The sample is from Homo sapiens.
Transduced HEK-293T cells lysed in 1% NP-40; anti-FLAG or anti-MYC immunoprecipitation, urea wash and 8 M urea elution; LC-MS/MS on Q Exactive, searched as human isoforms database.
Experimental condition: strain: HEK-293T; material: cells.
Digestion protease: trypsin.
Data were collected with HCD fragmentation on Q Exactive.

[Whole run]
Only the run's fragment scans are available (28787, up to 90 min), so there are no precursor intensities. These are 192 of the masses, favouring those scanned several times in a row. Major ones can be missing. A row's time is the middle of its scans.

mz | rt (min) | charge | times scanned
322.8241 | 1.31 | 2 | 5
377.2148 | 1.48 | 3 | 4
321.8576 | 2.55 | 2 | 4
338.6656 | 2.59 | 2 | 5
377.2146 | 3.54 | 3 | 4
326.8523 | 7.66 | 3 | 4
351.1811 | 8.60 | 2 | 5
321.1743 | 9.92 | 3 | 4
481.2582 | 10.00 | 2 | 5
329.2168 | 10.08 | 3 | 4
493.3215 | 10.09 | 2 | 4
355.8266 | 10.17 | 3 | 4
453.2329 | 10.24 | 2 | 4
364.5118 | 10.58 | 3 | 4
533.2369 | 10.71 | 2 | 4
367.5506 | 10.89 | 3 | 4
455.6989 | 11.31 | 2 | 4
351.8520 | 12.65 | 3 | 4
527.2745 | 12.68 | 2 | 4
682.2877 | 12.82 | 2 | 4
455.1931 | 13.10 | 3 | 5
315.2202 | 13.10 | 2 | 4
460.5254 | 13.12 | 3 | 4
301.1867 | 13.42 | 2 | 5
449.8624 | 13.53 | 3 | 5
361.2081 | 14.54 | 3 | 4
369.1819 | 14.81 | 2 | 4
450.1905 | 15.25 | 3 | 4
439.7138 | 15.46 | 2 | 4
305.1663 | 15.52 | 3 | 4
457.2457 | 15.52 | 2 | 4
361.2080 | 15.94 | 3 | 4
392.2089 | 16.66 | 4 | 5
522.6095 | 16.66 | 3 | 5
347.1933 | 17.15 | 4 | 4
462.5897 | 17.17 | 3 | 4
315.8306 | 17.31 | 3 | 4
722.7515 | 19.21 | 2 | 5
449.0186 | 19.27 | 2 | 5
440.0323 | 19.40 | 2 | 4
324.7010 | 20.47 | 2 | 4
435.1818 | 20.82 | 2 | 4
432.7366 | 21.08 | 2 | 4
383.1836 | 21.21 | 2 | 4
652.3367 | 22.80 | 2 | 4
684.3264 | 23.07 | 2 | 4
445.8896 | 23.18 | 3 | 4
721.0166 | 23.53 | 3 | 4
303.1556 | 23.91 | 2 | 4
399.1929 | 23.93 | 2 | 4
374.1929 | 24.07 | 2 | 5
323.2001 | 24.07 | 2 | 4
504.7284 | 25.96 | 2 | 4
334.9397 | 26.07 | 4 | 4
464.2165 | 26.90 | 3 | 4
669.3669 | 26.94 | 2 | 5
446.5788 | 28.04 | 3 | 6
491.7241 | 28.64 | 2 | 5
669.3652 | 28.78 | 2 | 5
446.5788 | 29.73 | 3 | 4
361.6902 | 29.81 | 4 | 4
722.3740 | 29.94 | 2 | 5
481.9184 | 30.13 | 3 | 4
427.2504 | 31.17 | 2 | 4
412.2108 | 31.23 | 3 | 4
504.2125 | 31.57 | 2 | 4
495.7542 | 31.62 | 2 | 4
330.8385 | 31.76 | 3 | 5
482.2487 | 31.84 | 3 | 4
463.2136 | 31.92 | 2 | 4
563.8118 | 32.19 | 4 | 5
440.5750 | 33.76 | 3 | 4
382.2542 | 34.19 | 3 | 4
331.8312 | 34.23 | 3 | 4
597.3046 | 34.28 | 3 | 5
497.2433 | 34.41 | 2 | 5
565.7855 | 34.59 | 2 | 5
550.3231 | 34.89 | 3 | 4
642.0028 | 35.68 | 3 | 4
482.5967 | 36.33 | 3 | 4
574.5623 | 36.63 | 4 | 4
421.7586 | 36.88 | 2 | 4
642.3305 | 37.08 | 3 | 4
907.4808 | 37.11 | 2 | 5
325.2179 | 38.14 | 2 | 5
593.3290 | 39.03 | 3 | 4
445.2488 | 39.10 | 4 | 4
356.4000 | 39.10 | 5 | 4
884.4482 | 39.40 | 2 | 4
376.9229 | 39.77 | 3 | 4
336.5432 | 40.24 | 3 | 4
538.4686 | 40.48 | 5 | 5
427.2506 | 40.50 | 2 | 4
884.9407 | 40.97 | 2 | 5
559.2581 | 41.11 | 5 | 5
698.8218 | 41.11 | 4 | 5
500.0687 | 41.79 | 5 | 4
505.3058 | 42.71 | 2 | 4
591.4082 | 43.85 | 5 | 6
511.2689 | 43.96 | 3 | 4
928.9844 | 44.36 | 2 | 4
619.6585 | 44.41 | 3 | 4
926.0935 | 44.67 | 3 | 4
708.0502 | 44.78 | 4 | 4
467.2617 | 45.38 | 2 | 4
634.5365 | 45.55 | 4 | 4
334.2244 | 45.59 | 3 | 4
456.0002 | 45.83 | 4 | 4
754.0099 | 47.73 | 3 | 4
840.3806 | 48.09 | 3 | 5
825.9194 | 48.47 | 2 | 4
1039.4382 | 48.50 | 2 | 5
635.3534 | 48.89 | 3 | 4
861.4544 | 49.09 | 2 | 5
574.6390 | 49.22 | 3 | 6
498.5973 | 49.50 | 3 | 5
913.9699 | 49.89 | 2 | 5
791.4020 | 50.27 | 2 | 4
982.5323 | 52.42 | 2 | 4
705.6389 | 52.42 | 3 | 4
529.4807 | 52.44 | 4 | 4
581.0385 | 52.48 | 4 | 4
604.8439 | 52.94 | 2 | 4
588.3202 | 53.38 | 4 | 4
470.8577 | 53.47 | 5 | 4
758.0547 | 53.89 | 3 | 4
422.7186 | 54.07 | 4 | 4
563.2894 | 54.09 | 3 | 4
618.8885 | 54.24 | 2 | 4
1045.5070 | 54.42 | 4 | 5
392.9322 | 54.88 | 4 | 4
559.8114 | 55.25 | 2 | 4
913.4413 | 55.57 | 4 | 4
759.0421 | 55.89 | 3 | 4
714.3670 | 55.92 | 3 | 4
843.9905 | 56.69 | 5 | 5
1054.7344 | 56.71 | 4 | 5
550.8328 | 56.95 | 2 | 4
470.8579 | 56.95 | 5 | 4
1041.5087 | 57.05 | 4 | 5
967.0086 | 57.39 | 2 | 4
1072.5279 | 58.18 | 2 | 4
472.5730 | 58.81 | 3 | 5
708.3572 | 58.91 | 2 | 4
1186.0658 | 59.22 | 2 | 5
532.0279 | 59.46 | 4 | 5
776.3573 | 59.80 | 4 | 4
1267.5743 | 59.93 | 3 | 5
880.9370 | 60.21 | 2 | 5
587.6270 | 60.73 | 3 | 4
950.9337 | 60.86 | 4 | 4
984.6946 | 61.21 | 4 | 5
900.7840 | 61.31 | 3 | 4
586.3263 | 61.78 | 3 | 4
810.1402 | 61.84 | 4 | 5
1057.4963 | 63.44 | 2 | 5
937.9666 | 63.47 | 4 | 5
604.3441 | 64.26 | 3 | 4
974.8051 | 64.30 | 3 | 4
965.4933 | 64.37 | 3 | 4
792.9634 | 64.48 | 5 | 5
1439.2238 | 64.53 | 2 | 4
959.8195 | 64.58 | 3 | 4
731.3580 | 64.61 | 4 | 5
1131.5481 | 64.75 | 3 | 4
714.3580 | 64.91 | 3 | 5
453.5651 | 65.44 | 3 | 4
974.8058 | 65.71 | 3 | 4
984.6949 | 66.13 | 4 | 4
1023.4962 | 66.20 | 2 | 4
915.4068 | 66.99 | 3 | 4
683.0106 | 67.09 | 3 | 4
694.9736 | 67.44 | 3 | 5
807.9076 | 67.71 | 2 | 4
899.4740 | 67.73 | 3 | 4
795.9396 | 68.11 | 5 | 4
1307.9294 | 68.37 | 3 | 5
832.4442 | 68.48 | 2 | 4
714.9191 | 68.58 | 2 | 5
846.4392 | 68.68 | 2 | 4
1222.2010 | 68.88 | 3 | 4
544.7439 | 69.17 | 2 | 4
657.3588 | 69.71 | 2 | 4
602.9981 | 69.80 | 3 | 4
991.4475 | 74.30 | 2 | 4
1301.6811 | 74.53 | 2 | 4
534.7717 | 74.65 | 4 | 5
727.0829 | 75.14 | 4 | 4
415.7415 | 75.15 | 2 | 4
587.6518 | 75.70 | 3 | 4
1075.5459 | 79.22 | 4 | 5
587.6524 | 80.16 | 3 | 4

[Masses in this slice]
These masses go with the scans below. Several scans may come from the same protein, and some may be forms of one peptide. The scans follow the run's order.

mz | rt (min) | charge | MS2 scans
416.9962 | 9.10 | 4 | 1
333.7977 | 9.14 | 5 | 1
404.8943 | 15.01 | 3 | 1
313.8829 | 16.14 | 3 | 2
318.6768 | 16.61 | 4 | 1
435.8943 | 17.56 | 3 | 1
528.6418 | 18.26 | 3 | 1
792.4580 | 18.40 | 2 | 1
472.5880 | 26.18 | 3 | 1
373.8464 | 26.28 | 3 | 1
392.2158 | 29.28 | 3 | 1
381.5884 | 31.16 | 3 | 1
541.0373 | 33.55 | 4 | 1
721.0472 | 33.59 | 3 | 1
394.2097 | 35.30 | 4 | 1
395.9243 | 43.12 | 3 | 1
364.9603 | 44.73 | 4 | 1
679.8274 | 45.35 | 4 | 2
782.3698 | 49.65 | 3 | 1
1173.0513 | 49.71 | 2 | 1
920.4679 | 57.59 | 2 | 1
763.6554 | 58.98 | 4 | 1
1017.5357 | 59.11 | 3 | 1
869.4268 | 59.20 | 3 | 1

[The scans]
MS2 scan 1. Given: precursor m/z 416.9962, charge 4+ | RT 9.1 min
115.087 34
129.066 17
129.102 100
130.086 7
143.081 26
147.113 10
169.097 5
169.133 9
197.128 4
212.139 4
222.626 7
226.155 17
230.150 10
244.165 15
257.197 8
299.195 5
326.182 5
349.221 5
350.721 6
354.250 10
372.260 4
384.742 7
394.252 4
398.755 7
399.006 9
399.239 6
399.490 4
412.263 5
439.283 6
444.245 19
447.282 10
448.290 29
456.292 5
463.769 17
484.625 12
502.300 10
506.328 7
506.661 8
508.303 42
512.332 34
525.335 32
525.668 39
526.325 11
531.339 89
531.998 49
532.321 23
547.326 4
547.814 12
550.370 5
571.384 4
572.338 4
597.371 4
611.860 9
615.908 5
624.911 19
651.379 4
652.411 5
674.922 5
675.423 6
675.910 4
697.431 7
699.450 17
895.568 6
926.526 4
Peptide candidates: {"AAATKKPAPEKKPAEK": "99%"}
Protein: Large ribosomal subunit protein uL4 (RPL4, P36578)
Annotation: 115.087 -> a2, 129.102 -> y1-H2O, 130.086 -> y1-NH3, 143.081 -> b2, 147.113 -> y1, 222.626 -> y4++, 350.721 -> y6++, 354.250 -> internal KKP, 399.239 -> y15++++, 399.490 -> y15++++ M+1, 444.245 -> y4, 463.769 -> y8++, 484.625 -> y13+++, 508.303 -> y14+++, 547.326 -> b11++, 547.814 -> y10++, 572.338 -> y5, 611.860 -> y11++, 651.379 -> b7-NH3, 675.910 -> y12++, 926.526 -> y8

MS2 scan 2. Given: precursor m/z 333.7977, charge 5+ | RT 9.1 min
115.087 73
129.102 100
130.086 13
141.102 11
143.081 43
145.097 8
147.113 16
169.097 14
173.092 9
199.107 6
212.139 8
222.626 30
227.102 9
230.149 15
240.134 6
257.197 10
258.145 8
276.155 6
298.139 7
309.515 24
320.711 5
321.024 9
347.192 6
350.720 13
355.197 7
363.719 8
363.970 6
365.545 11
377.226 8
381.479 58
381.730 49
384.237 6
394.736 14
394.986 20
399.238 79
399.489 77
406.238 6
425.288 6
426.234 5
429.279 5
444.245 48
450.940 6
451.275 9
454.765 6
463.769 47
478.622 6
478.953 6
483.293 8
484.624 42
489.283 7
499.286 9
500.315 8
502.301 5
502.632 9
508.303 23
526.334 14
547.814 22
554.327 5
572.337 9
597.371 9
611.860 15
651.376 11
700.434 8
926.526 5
The same neutral mass as scan 1, at another charge and at about the same time. Shared peaks include that scan's y5, y6++, y8, y8++, y10++, y11++, y13+++ and y14+++.
Peptide candidates: {"AAATKKPAPEKKPAEK": "90%"}
Protein: Large ribosomal subunit protein uL4 (RPL4, P36578)
Annotation: 115.087 -> a2, 129.102 -> y1-H2O, 130.086 -> y1-NH3, 141.102 -> internal PA-CO, 143.081 -> b2, 145.097 -> internal AT-CO, 147.113 -> y1, 169.097 -> internal PA, 173.092 -> internal AT, 199.107 -> internal PE-CO, 212.139 -> internal TK-H2O, 222.626 -> y4++, 227.102 -> internal PE, 230.149 -> internal TK, 257.197 -> internal KK, 258.145 -> y2-H2O, 276.155 -> y2, 298.139 -> internal APE, 309.515 -> y8+++, 347.192 -> y3, 350.720 -> y6++, 355.197 -> internal PEK, 365.545 -> y10+++, 406.238 -> y7-H2O++, 425.288 -> internal KKPA, 426.234 -> b5-NH3, 429.279 -> internal ATKK, 444.245 -> y4, 450.940 -> y12+++, 451.275 -> y12+++ M+1, 454.765 -> y8-H2O++, 463.769 -> y8++, 483.293 -> internal PEKK, 484.624 -> y13+++, 499.286 -> y9++, 508.303 -> y14+++, 547.814 -> y10++, 554.327 -> b6-NH3, 572.337 -> y5, 611.860 -> y11++, 651.376 -> b7-NH3, 700.434 -> y6, 926.526 -> y8

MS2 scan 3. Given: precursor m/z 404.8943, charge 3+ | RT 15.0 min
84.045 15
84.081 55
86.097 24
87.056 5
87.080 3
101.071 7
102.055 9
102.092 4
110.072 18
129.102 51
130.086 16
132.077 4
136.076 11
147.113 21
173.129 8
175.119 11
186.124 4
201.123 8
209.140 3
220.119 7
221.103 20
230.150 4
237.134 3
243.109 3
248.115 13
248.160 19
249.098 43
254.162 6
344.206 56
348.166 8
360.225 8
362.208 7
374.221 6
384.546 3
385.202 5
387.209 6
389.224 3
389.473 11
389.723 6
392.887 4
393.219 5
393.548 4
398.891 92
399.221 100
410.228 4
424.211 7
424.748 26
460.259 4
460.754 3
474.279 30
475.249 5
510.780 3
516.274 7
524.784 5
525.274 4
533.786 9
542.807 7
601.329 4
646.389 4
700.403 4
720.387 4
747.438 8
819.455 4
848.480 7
Peptide candidates: {"QHVTTLRETK": "99%"}
Protein: Protein regulator of cytokinesis 1 (PRC1, O43663)
Annotation: 84.045 -> imm. E-H2O, 84.081 -> imm. K-NH3, 86.097 -> imm. L/I, 101.071 -> a1, 102.055 -> imm. E, 110.072 -> imm. H, 129.102 -> y1-H2O, 130.086 -> y1-NH3, 147.113 -> y1, 173.129 -> internal VT-CO, 201.123 -> internal VT, 209.140 -> internal HV-CO, 230.150 -> y2-H2O, 237.134 -> internal HV, 248.115 -> b2-H2O, 248.160 -> y2, 249.098 -> b2-NH3, 348.166 -> b3-NH3, 362.208 -> y9+++, 374.221 -> y6++, 398.891 -> precursor-H2O+++, 399.221 -> precursor-NH3+++, 410.228 -> b7-NH3++, 424.748 -> y7++, 474.279 -> y8++, 516.274 -> y4-NH3, 524.784 -> b9-H2O++, 525.274 -> b9-NH3++, 533.786 -> b9++, 542.807 -> y9++, 646.389 -> y5, 747.438 -> y6, 819.455 -> b7-NH3, 848.480 -> y7

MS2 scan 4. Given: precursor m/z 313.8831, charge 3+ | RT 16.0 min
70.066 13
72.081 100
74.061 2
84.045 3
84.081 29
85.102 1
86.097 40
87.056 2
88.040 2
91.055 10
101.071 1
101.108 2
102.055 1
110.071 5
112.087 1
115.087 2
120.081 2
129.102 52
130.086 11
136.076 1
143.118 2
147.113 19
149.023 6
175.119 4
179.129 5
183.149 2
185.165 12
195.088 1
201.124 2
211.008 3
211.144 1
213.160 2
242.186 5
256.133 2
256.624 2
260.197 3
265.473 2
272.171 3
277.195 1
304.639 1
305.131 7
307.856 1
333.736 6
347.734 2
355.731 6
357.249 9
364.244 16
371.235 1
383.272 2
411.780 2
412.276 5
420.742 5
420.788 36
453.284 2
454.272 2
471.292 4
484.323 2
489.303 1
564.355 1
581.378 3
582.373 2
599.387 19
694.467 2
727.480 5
Peptide candidates: {"VLKKNPLK": "99%"}
Protein: Large ribosomal subunit protein uL4 (RPL4, P36578)
Annotation: 70.066 -> imm. P, 72.081 -> imm. V, 74.061 -> y1++, 84.081 -> imm. K-NH3, 86.097 -> imm. L/I, 87.056 -> imm. N, 101.108 -> imm. K, 129.102 -> y1-H2O, 130.086 -> y1-NH3, 147.113 -> y1, 179.129 -> y3++, 183.149 -> internal PL-CO, 185.165 -> a2, 211.144 -> internal PL, 213.160 -> b2, 242.186 -> y2-H2O, 260.197 -> y2, 355.731 -> y6-NH3++, 357.249 -> y3, 364.244 -> y6++, 412.276 -> y7-NH3++, 420.788 -> y7++, 453.284 -> y4-H2O, 471.292 -> y4, 484.323 -> internal LKKN, 599.387 -> y5, 727.480 -> y6

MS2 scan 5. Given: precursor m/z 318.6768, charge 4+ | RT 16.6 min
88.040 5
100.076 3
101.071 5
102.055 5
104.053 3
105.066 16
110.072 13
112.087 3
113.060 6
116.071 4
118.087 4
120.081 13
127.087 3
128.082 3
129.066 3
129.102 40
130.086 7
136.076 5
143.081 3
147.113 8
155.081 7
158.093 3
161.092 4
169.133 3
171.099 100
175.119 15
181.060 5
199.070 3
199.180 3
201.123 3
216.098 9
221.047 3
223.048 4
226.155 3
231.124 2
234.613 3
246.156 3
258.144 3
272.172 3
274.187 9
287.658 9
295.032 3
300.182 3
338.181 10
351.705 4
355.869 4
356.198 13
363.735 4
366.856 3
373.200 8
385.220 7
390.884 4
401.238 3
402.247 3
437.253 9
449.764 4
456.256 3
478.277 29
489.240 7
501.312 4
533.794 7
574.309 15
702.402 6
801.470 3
Peptide candidates: {"TSQGPVKHVYR": "99%"}
Protein: BTB/POZ domain-containing protein KCTD2 (KCTD2, Q14681)
Annotation: 101.071 -> imm. Q, 110.072 -> imm. H, 112.087 -> imm. R-NH3, 136.076 -> imm. Y, 158.093 -> y1-NH3, 161.092 -> a2, 175.119 -> y1, 287.658 -> y4++, 300.182 -> y7+++, 338.181 -> y2, 351.705 -> y5++, 390.884 -> y10+++, 401.238 -> y6++, 437.253 -> y3, 449.764 -> y7++, 478.277 -> y8++, 533.794 -> y9-NH3++, 574.309 -> y4, 702.402 -> y5, 801.470 -> y6

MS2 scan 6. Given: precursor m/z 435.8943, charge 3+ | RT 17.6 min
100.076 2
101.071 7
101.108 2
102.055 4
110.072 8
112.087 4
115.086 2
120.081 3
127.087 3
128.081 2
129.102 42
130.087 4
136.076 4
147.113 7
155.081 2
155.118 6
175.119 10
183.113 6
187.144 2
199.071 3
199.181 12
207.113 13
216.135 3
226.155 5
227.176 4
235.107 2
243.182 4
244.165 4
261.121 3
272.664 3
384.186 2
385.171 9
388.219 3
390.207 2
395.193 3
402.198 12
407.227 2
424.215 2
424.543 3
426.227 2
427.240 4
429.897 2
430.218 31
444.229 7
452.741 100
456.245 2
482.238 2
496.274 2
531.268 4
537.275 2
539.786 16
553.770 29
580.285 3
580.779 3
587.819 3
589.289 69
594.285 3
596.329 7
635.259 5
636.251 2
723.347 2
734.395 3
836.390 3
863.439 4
Peptide candidates: {"KASDPNRFTNR": "99%"}
Protein: Protein regulator of cytokinesis 1 (PRC1, O43663)
Annotation: 101.108 -> a1, 112.087 -> imm. R-NH3, 120.081 -> imm. F, 175.119 -> y1, 183.113 -> b2-NH3, 384.186 -> b4-H2O, 385.171 -> b4-NH3, 390.207 -> y3, 402.198 -> b4, 430.218 -> precursor-NH3+++, 444.229 -> y7-NH3++, 452.741 -> y7++, 537.275 -> y4, 553.770 -> y9++, 580.285 -> y10-H2O++, 580.779 -> y10-NH3++, 589.289 -> y10++

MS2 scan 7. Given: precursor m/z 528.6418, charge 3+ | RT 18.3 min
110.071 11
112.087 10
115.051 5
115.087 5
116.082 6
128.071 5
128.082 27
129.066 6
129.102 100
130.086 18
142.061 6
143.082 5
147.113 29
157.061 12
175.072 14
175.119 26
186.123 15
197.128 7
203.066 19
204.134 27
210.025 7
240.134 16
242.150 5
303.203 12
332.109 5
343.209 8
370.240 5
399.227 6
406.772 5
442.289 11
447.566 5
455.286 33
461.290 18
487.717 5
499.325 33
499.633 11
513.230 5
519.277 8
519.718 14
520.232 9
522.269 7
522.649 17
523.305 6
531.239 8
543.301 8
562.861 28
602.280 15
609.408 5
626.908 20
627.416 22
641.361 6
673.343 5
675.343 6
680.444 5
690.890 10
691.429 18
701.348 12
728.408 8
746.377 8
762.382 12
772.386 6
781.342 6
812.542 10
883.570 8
Peptide candidates: {"SDEKAAVAGKKPVVGK": "99%"}
Protein: Large ribosomal subunit protein uL4 (RPL4, P36578)
Annotation: 115.087 -> internal AA-CO, 129.066 -> internal AG, 129.102 -> y1-H2O, 130.086 -> y1-NH3, 143.082 -> internal AA, 147.113 -> y1, 175.072 -> a2, 186.123 -> y2-H2O, 197.128 -> internal PV, 203.066 -> b2, 204.134 -> y2, 242.150 -> internal AAV, 303.203 -> y3, 332.109 -> b3, 406.772 -> y8++, 442.289 -> y9++, 461.290 -> y14+++, 499.325 -> y5, 499.633 -> y15+++, 513.230 -> b5-H2O, 531.239 -> b5, 543.301 -> b11++, 562.861 -> y12++, 602.280 -> b6, 626.908 -> y13++, 627.416 -> y6, 641.361 -> b13++, 690.890 -> b14++, 691.429 -> y14++, 701.348 -> b7, 772.386 -> b8, 812.542 -> y8, 883.570 -> y9

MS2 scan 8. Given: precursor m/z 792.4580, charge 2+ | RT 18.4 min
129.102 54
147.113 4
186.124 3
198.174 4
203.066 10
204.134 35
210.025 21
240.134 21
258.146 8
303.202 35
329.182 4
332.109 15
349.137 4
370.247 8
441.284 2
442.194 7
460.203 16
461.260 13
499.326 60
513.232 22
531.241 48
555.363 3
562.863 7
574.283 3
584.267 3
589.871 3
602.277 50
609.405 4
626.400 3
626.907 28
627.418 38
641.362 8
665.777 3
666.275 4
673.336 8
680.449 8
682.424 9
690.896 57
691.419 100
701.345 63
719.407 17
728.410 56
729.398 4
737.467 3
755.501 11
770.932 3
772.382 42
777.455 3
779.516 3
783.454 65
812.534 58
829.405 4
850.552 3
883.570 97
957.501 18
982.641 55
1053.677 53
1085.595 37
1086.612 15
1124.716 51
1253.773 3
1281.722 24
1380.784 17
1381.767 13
Same neutral mass as scan 7, at another charge and at about the same time. Shared peaks include scan 7's y2, y3, y5, y6, y8, y9, y12++ and y13++.
Peptide candidates: {"SDEKAAVAGKKPVVGK": "99%"}
Protein: Large ribosomal subunit protein uL4 (RPL4, P36578)
Annotation: 129.102 -> y1-H2O, 147.113 -> y1, 186.124 -> y2-H2O, 203.066 -> b2, 204.134 -> y2, 240.134 -> internal EK-H2O, 258.146 -> internal EK, 303.202 -> y3, 329.182 -> internal EKA, 332.109 -> b3, 370.247 -> internal KAAV, 442.194 -> b4-H2O, 460.203 -> b4, 499.326 -> y5, 513.232 -> b5-H2O, 531.241 -> b5, 562.863 -> y12++, 574.283 -> a6, 584.267 -> b6-H2O, 602.277 -> b6, 626.907 -> y13++, 627.418 -> y6, 641.362 -> b13++, 682.424 -> y14-H2O++, 690.896 -> b14++, 701.345 -> b7, 719.407 -> b15++, 772.382 -> b8, 783.454 -> precursor-H2O++, 812.534 -> y8, 829.405 -> b9, 883.570 -> y9, 957.501 -> b10, 982.641 -> y10, 1053.677 -> y11, 1085.595 -> b11, 1124.716 -> y12, 1281.722 -> b13, 1380.784 -> b14

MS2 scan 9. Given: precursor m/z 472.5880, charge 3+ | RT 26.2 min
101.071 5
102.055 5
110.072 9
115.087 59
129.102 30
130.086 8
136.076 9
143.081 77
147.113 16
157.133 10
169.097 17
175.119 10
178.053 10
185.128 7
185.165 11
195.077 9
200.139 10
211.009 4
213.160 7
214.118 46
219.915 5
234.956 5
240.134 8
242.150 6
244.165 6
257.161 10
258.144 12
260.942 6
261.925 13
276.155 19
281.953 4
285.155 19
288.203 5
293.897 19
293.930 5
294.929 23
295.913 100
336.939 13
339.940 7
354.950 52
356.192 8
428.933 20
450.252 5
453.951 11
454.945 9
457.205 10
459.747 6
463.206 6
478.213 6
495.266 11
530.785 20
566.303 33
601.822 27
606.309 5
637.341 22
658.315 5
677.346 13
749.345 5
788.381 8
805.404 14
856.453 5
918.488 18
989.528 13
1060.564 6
Peptide candidates: {"AAAAAAALQAKSDEK": "99%"}
Protein: Large ribosomal subunit protein uL4 (RPL4, P36578)
Annotation: 101.071 -> imm. Q, 102.055 -> imm. E, 115.087 -> a2, 129.102 -> y1-H2O, 130.086 -> y1-NH3, 143.081 -> b2, 147.113 -> y1, 157.133 -> internal AL-CO, 185.128 -> internal AL, 200.139 -> internal AK, 214.118 -> b3, 242.150 -> internal LQ, 257.161 -> a4, 258.144 -> y2-H2O, 276.155 -> y2, 285.155 -> b4, 356.192 -> b5, 459.747 -> y8++, 478.213 -> y4, 495.266 -> y9++, 530.785 -> y10++, 566.303 -> y11++, 601.822 -> y12++, 606.309 -> y5, 637.341 -> y13++, 677.346 -> y6, 788.381 -> y7-NH3, 805.404 -> y7, 918.488 -> y8, 989.528 -> y9, 1060.564 -> y10

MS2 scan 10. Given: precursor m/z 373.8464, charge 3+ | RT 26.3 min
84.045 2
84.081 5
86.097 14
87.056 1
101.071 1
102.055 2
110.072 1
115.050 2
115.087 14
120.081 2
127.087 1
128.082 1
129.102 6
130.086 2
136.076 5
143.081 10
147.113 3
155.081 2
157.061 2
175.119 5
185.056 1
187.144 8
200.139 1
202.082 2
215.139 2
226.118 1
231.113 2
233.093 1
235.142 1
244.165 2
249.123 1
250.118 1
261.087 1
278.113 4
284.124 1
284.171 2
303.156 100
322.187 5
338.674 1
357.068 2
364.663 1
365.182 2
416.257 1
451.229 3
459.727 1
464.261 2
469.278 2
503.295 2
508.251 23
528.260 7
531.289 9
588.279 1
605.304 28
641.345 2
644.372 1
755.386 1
Peptide candidates: {"SNYNLPM[Oxidation]HK": "90%"}
Protein: Large ribosomal subunit protein uL4 (RPL4, P36578)
Annotation: 84.081 -> imm. K-NH3, 86.097 -> imm. L/I, 87.056 -> imm. N, 110.072 -> imm. H, 129.102 -> y1-H2O, 130.086 -> y1-NH3, 136.076 -> imm. Y, 147.113 -> y1, 185.056 -> b2-NH3, 202.082 -> b2, 284.171 -> y2, 459.727 -> y7++, 464.261 -> y4-CH4SO, 528.260 -> y4, 641.345 -> y5, 755.386 -> y6

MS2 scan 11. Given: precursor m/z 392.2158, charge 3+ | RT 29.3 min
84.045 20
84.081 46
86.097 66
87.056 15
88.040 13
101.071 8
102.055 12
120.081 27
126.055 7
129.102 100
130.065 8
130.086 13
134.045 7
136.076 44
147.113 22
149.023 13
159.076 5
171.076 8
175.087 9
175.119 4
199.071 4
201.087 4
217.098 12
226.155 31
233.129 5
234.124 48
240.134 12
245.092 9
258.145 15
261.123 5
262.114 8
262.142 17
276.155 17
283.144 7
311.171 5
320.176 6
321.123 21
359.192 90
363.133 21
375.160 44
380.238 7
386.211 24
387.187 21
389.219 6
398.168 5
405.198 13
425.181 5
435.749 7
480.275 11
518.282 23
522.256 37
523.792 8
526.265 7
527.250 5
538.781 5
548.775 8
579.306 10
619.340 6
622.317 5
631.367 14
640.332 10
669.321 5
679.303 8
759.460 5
Peptide candidates: {"QSAEKLIEEK": "99%"}
Protein: Nucleolar RNA helicase 2 (DDX21, Q9NR30)
Annotation: 84.045 -> imm. E-H2O, 84.081 -> imm. K-NH3, 86.097 -> imm. L/I, 101.071 -> a1, 102.055 -> imm. E, 129.102 -> y1-H2O, 130.086 -> y1-NH3, 147.113 -> y1, 199.071 -> b2-NH3, 258.145 -> y2-H2O, 276.155 -> y2, 320.176 -> b6-H2O++, 380.238 -> y6++, 386.211 -> precursor-H2O+++, 387.187 -> y3-H2O, 398.168 -> b4-H2O, 405.198 -> y3, 435.749 -> y7-H2O++, 480.275 -> y8++, 518.282 -> y4, 523.792 -> y9++, 526.265 -> b5-H2O, 527.250 -> b5-NH3, 631.367 -> y5, 640.332 -> b6-NH3, 759.460 -> y6

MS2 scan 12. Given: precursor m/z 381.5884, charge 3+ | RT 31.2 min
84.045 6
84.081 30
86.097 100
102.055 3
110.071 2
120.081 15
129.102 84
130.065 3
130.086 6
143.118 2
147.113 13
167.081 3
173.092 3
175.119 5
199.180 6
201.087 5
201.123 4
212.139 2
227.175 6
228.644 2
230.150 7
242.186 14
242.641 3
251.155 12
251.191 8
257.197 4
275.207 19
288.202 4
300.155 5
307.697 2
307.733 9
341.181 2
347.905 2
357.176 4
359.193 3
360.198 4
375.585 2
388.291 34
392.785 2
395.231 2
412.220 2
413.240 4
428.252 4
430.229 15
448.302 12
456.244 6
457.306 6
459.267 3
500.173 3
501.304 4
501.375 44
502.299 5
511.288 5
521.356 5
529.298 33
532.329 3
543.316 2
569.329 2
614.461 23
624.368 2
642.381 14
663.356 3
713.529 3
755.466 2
Peptide candidates: {"TKEAVLLLKK": "99%"}
Protein: Large ribosomal subunit protein uL4 (RPL4, P36578)
Annotation: 84.045 -> imm. E-H2O, 84.081 -> imm. K-NH3, 86.097 -> imm. L/I, 102.055 -> imm. E, 129.102 -> y1-H2O, 130.086 -> y1-NH3, 147.113 -> y1, 173.092 -> internal EA-CO, 199.180 -> internal LL-CO, 201.087 -> internal EA, 212.139 -> b2-H2O, 227.175 -> internal LL, 230.150 -> b2, 242.186 -> internal LK, 251.191 -> y4++, 257.197 -> y2-H2O, 275.207 -> y2, 300.155 -> internal EAV, 307.733 -> y5++, 341.181 -> b3-H2O, 347.905 -> y9+++, 359.193 -> b3, 375.585 -> precursor-H2O+++, 388.291 -> y3, 392.785 -> y7++, 412.220 -> b4-H2O, 413.240 -> internal EAVL, 428.252 -> internal KEAV, 430.229 -> b4, 448.302 -> y8-H2O++, 457.306 -> y8++, 501.304 -> a5, 501.375 -> y4, 511.288 -> b5-H2O, 521.356 -> y9++, 529.298 -> b5, 614.461 -> y5, 624.368 -> b6-H2O, 642.381 -> b6, 713.529 -> y6, 755.466 -> b7

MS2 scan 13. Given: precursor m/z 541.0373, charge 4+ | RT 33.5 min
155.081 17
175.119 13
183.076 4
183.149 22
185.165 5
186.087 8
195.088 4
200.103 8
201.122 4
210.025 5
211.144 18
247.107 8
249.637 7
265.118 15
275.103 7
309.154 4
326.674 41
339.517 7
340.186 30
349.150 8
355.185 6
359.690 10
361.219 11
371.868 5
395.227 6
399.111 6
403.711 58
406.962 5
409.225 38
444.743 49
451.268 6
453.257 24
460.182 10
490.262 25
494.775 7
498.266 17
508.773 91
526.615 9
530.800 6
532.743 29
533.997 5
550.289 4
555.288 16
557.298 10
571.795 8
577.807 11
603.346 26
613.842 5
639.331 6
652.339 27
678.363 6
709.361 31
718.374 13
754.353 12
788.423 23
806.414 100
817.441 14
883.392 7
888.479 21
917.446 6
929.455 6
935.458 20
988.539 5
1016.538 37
Peptide candidates: {"GHGRPAAAVAQPLEPGPGPPER": "99%"}
Protein: BTB/POZ domain-containing protein KCTD2 (KCTD2, Q14681)
Annotation: 155.081 -> internal PG, 175.119 -> y1, 183.149 -> internal PL-CO, 195.088 -> b2, 200.103 -> internal AQ, 211.144 -> internal PL, 249.637 -> y4++, 309.154 -> internal PGPG, 326.674 -> y6++, 339.517 -> b11+++, 340.186 -> internal PLE, 355.185 -> y7++, 359.690 -> b8++, 371.868 -> b12+++, 403.711 -> y8++, 409.225 -> b9++, 444.743 -> b10++, 498.266 -> y4, 508.773 -> b11++, 555.288 -> y5, 557.298 -> b12++, 613.842 -> b13++, 652.339 -> y6, 678.363 -> b14++, 709.361 -> y7, 718.374 -> b8, 806.414 -> y8, 817.441 -> b9, 888.479 -> b10, 917.446 -> y9-H2O, 935.458 -> y9, 988.539 -> a11, 1016.538 -> b11

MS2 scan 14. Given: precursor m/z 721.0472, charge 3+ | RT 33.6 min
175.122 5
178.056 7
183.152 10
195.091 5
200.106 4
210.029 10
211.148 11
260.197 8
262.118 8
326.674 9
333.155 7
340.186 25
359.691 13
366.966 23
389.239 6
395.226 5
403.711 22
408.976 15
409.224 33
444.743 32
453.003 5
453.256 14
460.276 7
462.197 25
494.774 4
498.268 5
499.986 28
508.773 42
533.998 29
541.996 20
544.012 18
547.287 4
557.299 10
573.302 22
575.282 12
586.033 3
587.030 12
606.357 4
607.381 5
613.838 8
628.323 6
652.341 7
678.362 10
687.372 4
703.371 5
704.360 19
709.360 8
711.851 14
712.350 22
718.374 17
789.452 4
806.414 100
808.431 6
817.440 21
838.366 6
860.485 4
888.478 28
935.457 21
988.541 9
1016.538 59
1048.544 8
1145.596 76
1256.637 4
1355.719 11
Same neutral mass as scan 13, at another charge and at about the same time. The peaks in common include scan 13's b14++, y4, y6, y6++, y7, y8, y8++ and y9.
Peptide candidates: {"GHGRPAAAVAQPLEPGPGPPER": "99%"}
Protein: BTB/POZ domain-containing protein KCTD2 (KCTD2, Q14681)
Annotation: 326.674 -> y6++, 340.186 -> internal PLE, 359.691 -> b8++, 403.711 -> y8++, 409.224 -> b9++, 444.743 -> b10++, 498.268 -> y4, 508.773 -> b11++, 557.299 -> b12++, 573.302 -> y11++, 613.838 -> b13++, 628.323 -> y12-H2O++, 652.341 -> y6, 678.362 -> b14++, 709.360 -> y7, 718.374 -> b8, 789.452 -> a9, 806.414 -> y8, 817.440 -> b9, 860.485 -> a10, 888.478 -> b10, 935.457 -> y9, 988.541 -> a11, 1016.538 -> b11, 1048.544 -> y10, 1145.596 -> y11, 1256.637 -> y12-NH3, 1355.719 -> b14

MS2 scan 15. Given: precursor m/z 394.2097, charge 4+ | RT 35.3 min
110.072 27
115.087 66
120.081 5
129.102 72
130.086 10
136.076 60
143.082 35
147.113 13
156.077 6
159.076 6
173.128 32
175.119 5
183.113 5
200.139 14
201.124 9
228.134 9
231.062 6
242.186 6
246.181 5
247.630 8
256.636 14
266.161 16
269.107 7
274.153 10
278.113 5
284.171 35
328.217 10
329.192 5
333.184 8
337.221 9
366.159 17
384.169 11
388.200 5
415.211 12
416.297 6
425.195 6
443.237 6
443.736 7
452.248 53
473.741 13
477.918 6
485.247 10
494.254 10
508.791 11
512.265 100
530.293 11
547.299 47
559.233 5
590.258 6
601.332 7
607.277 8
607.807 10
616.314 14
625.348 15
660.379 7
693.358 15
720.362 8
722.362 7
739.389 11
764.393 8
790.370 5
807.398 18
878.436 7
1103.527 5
Peptide candidates: {"AASLKSNYNLPMHK": "99%"}
Protein: Large ribosomal subunit protein uL4 (RPL4, P36578)
Annotation: 110.072 -> imm. H, 115.087 -> a2, 129.102 -> y1-H2O, 130.086 -> y1-NH3, 136.076 -> imm. Y, 143.082 -> b2, 147.113 -> y1, 159.076 -> internal AS, 173.128 -> internal SL-CO, 183.113 -> internal SL-H2O, 200.139 -> internal NL-CO, 201.124 -> internal SL, 228.134 -> internal NL, 242.186 -> internal LK, 256.636 -> y4++, 266.161 -> y2-H2O, 269.107 -> internal MH, 278.113 -> internal NY, 284.171 -> y2, 366.159 -> internal PMH, 415.211 -> y3, 477.918 -> y12+++, 494.254 -> y4-H2O, 512.265 -> y4, 607.807 -> y10-NH3++, 616.314 -> y10++, 625.348 -> y5, 722.362 -> y6-NH3, 739.389 -> y6, 1103.527 -> y9

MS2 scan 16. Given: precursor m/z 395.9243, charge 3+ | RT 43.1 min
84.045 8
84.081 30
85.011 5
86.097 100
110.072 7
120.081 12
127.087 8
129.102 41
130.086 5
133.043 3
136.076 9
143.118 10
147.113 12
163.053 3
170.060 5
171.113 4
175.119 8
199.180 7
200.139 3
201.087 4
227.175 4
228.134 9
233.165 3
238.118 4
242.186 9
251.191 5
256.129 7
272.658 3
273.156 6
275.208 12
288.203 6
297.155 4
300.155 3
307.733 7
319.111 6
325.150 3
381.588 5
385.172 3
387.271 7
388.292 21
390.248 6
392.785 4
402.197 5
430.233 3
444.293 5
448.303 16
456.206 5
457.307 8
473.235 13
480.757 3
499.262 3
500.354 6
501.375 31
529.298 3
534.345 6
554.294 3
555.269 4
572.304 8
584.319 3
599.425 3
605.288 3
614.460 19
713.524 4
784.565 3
Relative to scan 12, the neutral mass is about 43.01 Da heavier. The peaks in common include scan 12's y3, y4, y4++, y5, y5++, y6, y7++ and y8++. Shifted by that mass: scan 12's b2 to 273.156, b3 to 402.197, b4 to 473.235, b5 to 572.304.
Peptide candidates: {"[Carbamyl]-TKEAVLLLKK": "85%", "something else": "15%"}
Protein: Large ribosomal subunit protein uL4 (RPL4, P36578)
Annotation: 84.045 -> imm. E-H2O, 84.081 -> imm. K-NH3, 86.097 -> imm. L/I, 129.102 -> y1-H2O, 130.086 -> y1-NH3, 143.118 -> internal AV-CO, 147.113 -> y1, 171.113 -> internal AV, 199.180 -> internal LL-CO, 201.087 -> internal EA, 227.175 -> internal LL, 242.186 -> internal LK, 251.191 -> y4++, 256.129 -> b2-NH3, 273.156 -> b2, 275.208 -> y2, 300.155 -> internal EAV, 307.733 -> y5++, 385.172 -> b3-NH3, 388.292 -> y3, 390.248 -> precursor-NH3+++, 392.785 -> y7++, 402.197 -> b3, 448.303 -> y8-H2O++, 456.206 -> b4-NH3, 457.307 -> y8++, 473.235 -> b4, 501.375 -> y4, 554.294 -> b5-H2O, 572.304 -> b5, 614.460 -> y5, 713.524 -> y6, 784.565 -> y7

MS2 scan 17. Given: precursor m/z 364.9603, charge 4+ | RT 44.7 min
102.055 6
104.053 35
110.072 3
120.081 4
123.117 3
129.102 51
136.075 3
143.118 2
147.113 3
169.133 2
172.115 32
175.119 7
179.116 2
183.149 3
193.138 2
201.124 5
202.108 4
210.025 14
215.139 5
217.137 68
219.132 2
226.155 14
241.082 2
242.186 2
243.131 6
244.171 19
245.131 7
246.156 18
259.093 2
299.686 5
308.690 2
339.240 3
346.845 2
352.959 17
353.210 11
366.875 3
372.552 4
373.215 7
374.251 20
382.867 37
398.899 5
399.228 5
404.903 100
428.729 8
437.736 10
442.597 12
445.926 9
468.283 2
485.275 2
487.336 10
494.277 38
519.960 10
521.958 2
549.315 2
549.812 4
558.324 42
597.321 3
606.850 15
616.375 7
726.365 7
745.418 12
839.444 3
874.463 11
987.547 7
Peptide candidates: {"MLPKLEEELKAR": "99%"}
Protein: Protein regulator of cytokinesis 1 (PRC1, O43663)
Annotation: 102.055 -> imm. E, 104.053 -> imm. M, 175.119 -> y1, 179.116 -> y3-NH3++, 217.137 -> a2, 226.155 -> internal PK, 241.082 -> internal EE-H2O, 242.186 -> internal KL, 244.171 -> y4++, 245.131 -> b2, 246.156 -> y2, 259.093 -> internal EE, 299.686 -> y5-H2O++, 308.690 -> y5++, 339.240 -> internal LPK, 372.552 -> y9+++, 373.215 -> y6++, 374.251 -> y3, 404.903 -> y10+++, 428.729 -> y7-H2O++, 437.736 -> y7++, 442.597 -> y11+++, 468.283 -> internal PKLE, 485.275 -> y8-H2O++, 487.336 -> y4, 494.277 -> y8++, 549.315 -> y9-H2O++, 549.812 -> y9-NH3++, 558.324 -> y9++, 597.321 -> internal PKLEE, 606.850 -> y10++, 616.375 -> y5, 726.365 -> internal PKLEEE, 745.418 -> y6, 874.463 -> y7, 987.547 -> y8

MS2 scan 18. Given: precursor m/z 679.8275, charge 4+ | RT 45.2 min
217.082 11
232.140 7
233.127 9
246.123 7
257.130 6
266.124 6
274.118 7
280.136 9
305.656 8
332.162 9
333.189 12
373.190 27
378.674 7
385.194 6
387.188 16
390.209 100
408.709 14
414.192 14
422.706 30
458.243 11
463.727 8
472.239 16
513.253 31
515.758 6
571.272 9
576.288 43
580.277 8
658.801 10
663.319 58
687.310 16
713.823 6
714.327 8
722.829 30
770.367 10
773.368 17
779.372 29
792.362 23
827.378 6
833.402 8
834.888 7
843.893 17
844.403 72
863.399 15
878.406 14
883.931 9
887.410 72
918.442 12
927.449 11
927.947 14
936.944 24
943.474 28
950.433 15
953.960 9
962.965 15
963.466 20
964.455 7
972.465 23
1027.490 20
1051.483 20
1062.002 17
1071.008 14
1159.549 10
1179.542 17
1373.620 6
Peptide candidates: {"NNRQPYAVSELAGHQTSAESWGTGR": "99%"}
Protein: Large ribosomal subunit protein uL4 (RPL4, P36578)
Annotation: 217.082 -> internal SE, 232.140 -> y2, 246.123 -> internal SW-CO, 257.130 -> b4++, 266.124 -> internal HQ, 274.118 -> internal SW, 280.136 -> y5-NH3++, 305.656 -> b5++, 332.162 -> y6++, 333.189 -> y3, 378.674 -> b6-NH3++, 385.194 -> b3, 387.188 -> b6++, 390.209 -> y4, 414.192 -> b7-NH3++, 422.706 -> b7++, 463.727 -> b8-NH3++, 472.239 -> b8++, 513.253 -> b4, 515.758 -> b9++, 571.272 -> b10-H2O++, 576.288 -> y5, 580.277 -> b10++, 658.801 -> y12++, 663.319 -> y6, 687.310 -> y13++, 713.823 -> y14-H2O++, 714.327 -> y14-H2O++ M+1, 722.829 -> y14++, 770.367 -> y15-H2O++, 773.368 -> b6, 779.372 -> y15++, 792.362 -> y7, 827.378 -> b7-NH3, 833.402 -> b15++, 834.888 -> y16-H2O++, 843.893 -> y16++, 844.403 -> b7, 863.399 -> y8, 878.406 -> y17-H2O++, 883.931 -> b16++, 887.410 -> y17++, 918.442 -> b17-H2O++, 927.449 -> b17++, 927.947 -> y18-H2O++, 936.944 -> y18++, 943.474 -> b8, 950.433 -> y9, 953.960 -> b18-H2O++, 962.965 -> b18++, 963.466 -> y19-H2O++, 972.465 -> y19++, 1027.490 -> b19++, 1051.483 -> y10, 1062.002 -> b20-H2O++, 1071.008 -> b20++, 1159.549 -> b10, 1179.542 -> y11, 1373.620 -> y13

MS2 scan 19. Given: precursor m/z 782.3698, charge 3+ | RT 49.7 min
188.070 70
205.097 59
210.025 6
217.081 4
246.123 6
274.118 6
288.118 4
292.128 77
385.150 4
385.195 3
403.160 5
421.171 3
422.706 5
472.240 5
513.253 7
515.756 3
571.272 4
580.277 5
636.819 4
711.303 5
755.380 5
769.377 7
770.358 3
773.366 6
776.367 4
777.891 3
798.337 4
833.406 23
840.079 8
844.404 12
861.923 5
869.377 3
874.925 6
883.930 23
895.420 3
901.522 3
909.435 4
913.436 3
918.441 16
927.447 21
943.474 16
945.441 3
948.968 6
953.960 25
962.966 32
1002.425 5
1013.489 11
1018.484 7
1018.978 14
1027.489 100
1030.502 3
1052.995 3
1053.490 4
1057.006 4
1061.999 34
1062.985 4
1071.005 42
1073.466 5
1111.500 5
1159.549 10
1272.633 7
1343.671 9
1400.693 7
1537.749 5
Compared with scan 18, this peptide measures about 371.19 Da lighter. Shared peaks include that scan's b10, b10++, b15++, b16++, b17++, b18++, b19++ and b20++. Shifted by that mass: that scan's y5 to 205.097 (y1 here), y6 to 292.128 (y2 here), y7 to 421.171 (y3 here), y13 to 1002.425 (y9 here).
Peptide candidates: {"NNRQPYAVSELAGHQTSAESW": "99%"}
Protein: Large ribosomal subunit protein uL4 (RPL4, P36578)
Annotation: 205.097 -> y1, 217.081 -> internal SE, 274.118 -> y2-H2O, 288.118 -> internal SAE, 292.128 -> y2, 385.195 -> b3, 403.160 -> y3-H2O, 421.171 -> y3, 422.706 -> b7++, 472.240 -> b8++, 513.253 -> b4, 515.756 -> b9++, 571.272 -> b10-H2O++, 580.277 -> b10++, 636.819 -> b11++, 769.377 -> b14++, 773.366 -> b6, 776.367 -> precursor-H2O+++, 833.406 -> b15++, 844.404 -> b7, 874.925 -> b16-H2O++, 883.930 -> b16++, 918.441 -> b17-H2O++, 927.447 -> b17++, 943.474 -> b8, 953.960 -> b18-H2O++, 962.966 -> b18++, 1002.425 -> y9, 1018.484 -> b19-H2O++, 1018.978 -> b19-NH3++, 1027.489 -> b19++, 1030.502 -> b9, 1061.999 -> b20-H2O++, 1071.005 -> b20++, 1073.466 -> y10, 1159.549 -> b10, 1272.633 -> b11, 1343.671 -> b12, 1400.693 -> b13, 1537.749 -> b14

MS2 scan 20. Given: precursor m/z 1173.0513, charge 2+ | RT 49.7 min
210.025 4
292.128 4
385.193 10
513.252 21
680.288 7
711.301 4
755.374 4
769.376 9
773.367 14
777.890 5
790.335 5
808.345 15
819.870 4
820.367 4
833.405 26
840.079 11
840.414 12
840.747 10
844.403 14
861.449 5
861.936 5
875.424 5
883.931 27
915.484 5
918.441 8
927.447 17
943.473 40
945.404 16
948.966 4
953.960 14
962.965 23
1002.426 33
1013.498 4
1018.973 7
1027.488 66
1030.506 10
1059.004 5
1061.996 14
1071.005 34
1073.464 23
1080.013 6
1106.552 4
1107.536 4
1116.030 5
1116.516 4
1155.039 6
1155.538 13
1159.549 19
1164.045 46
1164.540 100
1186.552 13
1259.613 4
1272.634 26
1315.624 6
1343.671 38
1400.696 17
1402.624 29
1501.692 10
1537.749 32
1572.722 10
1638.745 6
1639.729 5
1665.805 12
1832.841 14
Same neutral mass as scan 19, at another charge and at about the same time. The peaks in common include that scan's b16++, b17++, b18++, b19++, b20++, y2, y9 and y10.
Peptide candidates: {"NNRQPYAVSELAGHQTSAESW": "99%"}
Protein: Large ribosomal subunit protein uL4 (RPL4, P36578)
Annotation: 292.128 -> y2, 385.193 -> b3, 513.252 -> b4, 680.288 -> y6, 769.376 -> b14++, 773.367 -> b6, 790.335 -> y7-H2O, 808.345 -> y7, 833.405 -> b15++, 844.403 -> b7, 875.424 -> b16-NH3++, 883.931 -> b16++, 915.484 -> a8, 918.441 -> b17-H2O++, 927.447 -> b17++, 943.473 -> b8, 945.404 -> y8, 953.960 -> b18-H2O++, 962.965 -> b18++, 1002.426 -> y9, 1018.973 -> b19-NH3++, 1027.488 -> b19++, 1030.506 -> b9, 1059.004 -> y19++, 1061.996 -> b20-H2O++, 1071.005 -> b20++, 1073.464 -> y10, 1116.030 -> y20++, 1159.549 -> b10, 1164.045 -> precursor-H2O++, 1164.540 -> precursor-NH3++, 1186.552 -> y11, 1272.634 -> b11, 1343.671 -> b12, 1400.696 -> b13, 1402.624 -> y13, 1501.692 -> y14, 1537.749 -> b14, 1572.722 -> y15, 1665.805 -> b15, 1832.841 -> y17

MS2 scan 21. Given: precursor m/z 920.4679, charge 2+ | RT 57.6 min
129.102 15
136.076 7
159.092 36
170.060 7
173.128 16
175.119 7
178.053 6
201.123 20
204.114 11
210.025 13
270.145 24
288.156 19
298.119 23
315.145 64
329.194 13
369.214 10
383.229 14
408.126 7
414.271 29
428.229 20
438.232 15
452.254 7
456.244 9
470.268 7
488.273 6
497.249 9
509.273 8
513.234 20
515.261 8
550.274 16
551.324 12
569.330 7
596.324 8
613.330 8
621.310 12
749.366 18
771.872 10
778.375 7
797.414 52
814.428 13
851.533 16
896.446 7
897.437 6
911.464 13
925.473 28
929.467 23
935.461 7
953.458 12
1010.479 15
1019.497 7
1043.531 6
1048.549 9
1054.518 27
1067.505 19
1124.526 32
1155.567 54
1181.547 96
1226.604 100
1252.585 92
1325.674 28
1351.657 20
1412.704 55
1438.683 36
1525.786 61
Peptide candidates: {"WQLSVATEQPELEGPR": "90%", "SISISVAGGGGGFGAAGGFGGR picked at isotope +1": "10%"}
More than one peptide fits the precursor and some of the fragments.
Protein: Nucleolar RNA helicase 2 (DDX21, Q9NR30)
Annotation for the first candidate: 159.092 -> imm. W, 173.128 -> internal LS-CO, 175.119 -> y1, 201.123 -> internal LS, 298.119 -> b2-NH3, 315.145 -> b2, 329.194 -> y3, 428.229 -> b3, 497.249 -> b4-H2O, 515.261 -> b4, 596.324 -> b5-H2O, 797.414 -> y7, 911.464 -> precursor-H2O++, 925.473 -> y8, 1054.518 -> y9, 1155.567 -> y10, 1226.604 -> y11, 1252.585 -> b11-NH3, 1325.674 -> y12, 1412.704 -> y13, 1525.786 -> y14

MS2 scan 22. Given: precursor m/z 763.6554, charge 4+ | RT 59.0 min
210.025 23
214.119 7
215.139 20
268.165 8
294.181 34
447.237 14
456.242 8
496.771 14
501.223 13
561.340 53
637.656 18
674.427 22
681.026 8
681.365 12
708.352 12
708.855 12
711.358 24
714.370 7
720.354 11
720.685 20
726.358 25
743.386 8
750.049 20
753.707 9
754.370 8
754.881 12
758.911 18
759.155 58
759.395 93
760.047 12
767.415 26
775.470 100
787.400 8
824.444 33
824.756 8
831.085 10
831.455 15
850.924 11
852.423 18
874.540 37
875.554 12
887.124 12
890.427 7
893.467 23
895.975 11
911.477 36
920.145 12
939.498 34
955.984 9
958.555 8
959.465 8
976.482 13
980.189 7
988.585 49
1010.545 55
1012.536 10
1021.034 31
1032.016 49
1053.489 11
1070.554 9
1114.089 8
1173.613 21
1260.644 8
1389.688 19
Peptide candidates: {"[Carbamyl]-AC[Carbamidomethyl]ARPLISVYSEKGESSGKNVTLPAVFK": "35%", "something else": "65%"}
Protein: Large ribosomal subunit protein uL4 (RPL4, P36578), if the peptide is right
Annotation: 214.119 -> internal NV, 215.139 -> internal TL, 268.165 -> internal PAV, 294.181 -> y2, 561.340 -> y5, 674.427 -> y6, 681.026 -> y19+++, 681.365 -> y19+++ M+1, 758.911 -> y15-NH3++, 759.155 -> precursor-H2O++++, 759.395 -> precursor-NH3++++, 767.415 -> y15++, 775.470 -> y7, 831.085 -> b23+++, 831.455 -> y16++, 874.540 -> y8, 887.124 -> b25+++, 895.975 -> y17++, 920.145 -> b26+++, 939.498 -> y18++, 959.465 -> b18-H2O++, 988.585 -> y9, 1012.536 -> y19-NH3++, 1021.034 -> y19++, 1070.554 -> y20++, 1114.089 -> y21++

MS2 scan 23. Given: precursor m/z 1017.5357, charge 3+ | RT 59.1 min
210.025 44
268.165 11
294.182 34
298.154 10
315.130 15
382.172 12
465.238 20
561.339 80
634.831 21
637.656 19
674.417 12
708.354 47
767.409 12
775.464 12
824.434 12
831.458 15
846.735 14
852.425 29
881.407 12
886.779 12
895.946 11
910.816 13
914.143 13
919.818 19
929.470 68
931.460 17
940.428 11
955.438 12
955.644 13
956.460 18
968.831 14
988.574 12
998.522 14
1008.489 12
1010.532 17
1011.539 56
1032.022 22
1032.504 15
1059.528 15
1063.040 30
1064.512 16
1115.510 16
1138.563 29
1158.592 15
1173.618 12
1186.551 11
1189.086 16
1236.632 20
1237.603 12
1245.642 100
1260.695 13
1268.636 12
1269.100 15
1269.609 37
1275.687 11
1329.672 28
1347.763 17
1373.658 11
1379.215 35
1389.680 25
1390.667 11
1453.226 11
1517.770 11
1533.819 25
Peptide candidates: {"[Acetyl]-AC[Carbamidomethyl]ARPLISVYSEKGESSGKNVTLPAVFK": "99%"}
Protein: Large ribosomal subunit protein uL4 (RPL4, P36578)
Annotation: 268.165 -> internal PAV, 294.182 -> y2, 561.339 -> y5, 674.417 -> y6, 767.409 -> y15++, 775.464 -> y7, 824.434 -> b7, 831.458 -> y16++, 852.425 -> b15++, 895.946 -> b16++, 988.574 -> y9, 1010.532 -> b9, 1011.539 -> precursor-H2O+++, 1032.022 -> b19++, 1138.563 -> b21++, 1173.618 -> b10, 1189.086 -> b22++, 1236.632 -> b23-H2O++, 1245.642 -> b23++, 1275.687 -> y24++, 1329.672 -> b25++, 1347.763 -> y13, 1379.215 -> b26++, 1389.680 -> b12, 1517.770 -> b13, 1533.819 -> y15

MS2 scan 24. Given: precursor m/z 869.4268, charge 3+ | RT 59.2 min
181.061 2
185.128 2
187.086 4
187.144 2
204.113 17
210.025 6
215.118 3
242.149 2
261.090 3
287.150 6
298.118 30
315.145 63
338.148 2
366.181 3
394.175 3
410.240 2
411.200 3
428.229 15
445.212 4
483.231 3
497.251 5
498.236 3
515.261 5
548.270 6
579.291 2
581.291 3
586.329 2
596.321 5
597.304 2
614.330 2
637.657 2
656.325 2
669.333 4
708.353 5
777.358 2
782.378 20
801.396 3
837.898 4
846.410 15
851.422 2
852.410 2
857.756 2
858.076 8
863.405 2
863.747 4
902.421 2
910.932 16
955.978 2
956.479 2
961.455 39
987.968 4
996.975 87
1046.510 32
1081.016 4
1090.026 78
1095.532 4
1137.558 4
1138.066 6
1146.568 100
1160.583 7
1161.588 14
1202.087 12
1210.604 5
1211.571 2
Relative to scan 21, the neutral mass is about 766.34 Da heavier. Shared peaks include scan 21's b2, b3 and b4. Moved by the same mass: that scan's y3 to 1095.532 (y10 here).
Peptide candidates: {"WQLSVATEQPELEGPREGYGGFR": "99%"}
Protein: Nucleolar RNA helicase 2 (DDX21, Q9NR30)
Annotation: 242.149 -> internal QL, 287.150 -> a2, 298.118 -> b2-NH3, 315.145 -> b2, 411.200 -> b3-NH3, 428.229 -> b3, 497.251 -> b4-H2O, 498.236 -> b4-NH3, 515.261 -> b4, 548.270 -> y10++, 596.321 -> b5-H2O, 597.304 -> b5-NH3, 614.330 -> b5, 669.333 -> y12++, 782.378 -> y14++, 837.898 -> y15-NH3++, 846.410 -> y15++, 863.747 -> precursor-NH3+++, 902.421 -> y16-NH3++, 910.932 -> y16++, 961.455 -> y17++, 987.968 -> y18-H2O++, 996.975 -> y18++, 1046.510 -> y19++, 1081.016 -> y20-H2O++, 1090.026 -> y20++, 1095.532 -> y10, 1137.558 -> y21-H2O++, 1138.066 -> y21-H2O++ M+1, 1146.568 -> y21++, 1202.087 -> y22-NH3++, 1210.604 -> y22++

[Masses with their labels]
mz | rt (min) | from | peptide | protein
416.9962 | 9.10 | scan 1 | AAATKKPAPEKKPAEK | RPL4
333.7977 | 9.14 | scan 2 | AAATKKPAPEKKPAEK | RPL4
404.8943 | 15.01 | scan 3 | QHVTTLRETK | PRC1
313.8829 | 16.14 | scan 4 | VLKKNPLK | RPL4
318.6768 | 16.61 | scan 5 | TSQGPVKHVYR | KCTD2
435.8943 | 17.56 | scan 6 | KASDPNRFTNR | PRC1
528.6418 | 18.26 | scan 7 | SDEKAAVAGKKPVVGK | RPL4
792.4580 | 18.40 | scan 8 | SDEKAAVAGKKPVVGK | RPL4
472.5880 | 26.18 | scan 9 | AAAAAAALQAKSDEK | RPL4
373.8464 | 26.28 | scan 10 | SNYNLPM[Oxidation]HK | RPL4
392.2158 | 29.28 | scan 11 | QSAEKLIEEK | DDX21
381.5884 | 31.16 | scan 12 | TKEAVLLLKK | RPL4
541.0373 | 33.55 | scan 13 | GHGRPAAAVAQPLEPGPGPPER | KCTD2
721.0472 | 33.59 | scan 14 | GHGRPAAAVAQPLEPGPGPPER | KCTD2
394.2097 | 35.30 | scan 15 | AASLKSNYNLPMHK | RPL4
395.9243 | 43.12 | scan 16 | [Carbamyl]-TKEAVLLLKK | RPL4
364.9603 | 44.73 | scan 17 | MLPKLEEELKAR | PRC1
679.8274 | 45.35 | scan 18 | NNRQPYAVSELAGHQTSAESWGTGR | RPL4
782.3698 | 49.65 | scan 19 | NNRQPYAVSELAGHQTSAESW | RPL4
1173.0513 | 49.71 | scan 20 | NNRQPYAVSELAGHQTSAESW | RPL4
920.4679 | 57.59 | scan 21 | WQLSVATEQPELEGPR | DDX21
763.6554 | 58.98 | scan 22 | [Carbamyl]-AC[Carbamidomethyl]ARPLISVYSEKGESSGKNVTLPAVFK (only a guess) | RPL4, if the peptide is right
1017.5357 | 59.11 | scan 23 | [Acetyl]-AC[Carbamidomethyl]ARPLISVYSEKGESSGKNVTLPAVFK | RPL4
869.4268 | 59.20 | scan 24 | WQLSVATEQPELEGPREGYGGFR | DDX21

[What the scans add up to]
- Scans 1, 2, 4, 7, 8, 9, 10, 12, 15, 16, 18, 19, 20 and 23: 10 peptides of Large ribosomal subunit protein uL4 (RPL4, P36578). These scans cover residues 2-29, 47-71, 164-173, 270-283, 313-320, 354-380 and 401-416 of its 427 residues. Scan 22 may belong here too.
- Scans 3, 6 and 17: 3 peptides of Protein regulator of cytokinesis 1 (PRC1, O43663). These scans cover residues 158-167, 371-381 and 398-409 of its 620 residues.
- Scans 5, 13 and 14: 2 peptides of BTB/POZ domain-containing protein KCTD2 (KCTD2, Q14681). These scans cover residues 43-64 and 178-188 of its 263 residues.
- Scans 11, 21 and 24: 3 peptides of Nucleolar RNA helicase 2 (DDX21, Q9NR30). These scans cover residues 596-605 and 703-725 of its 783 residues.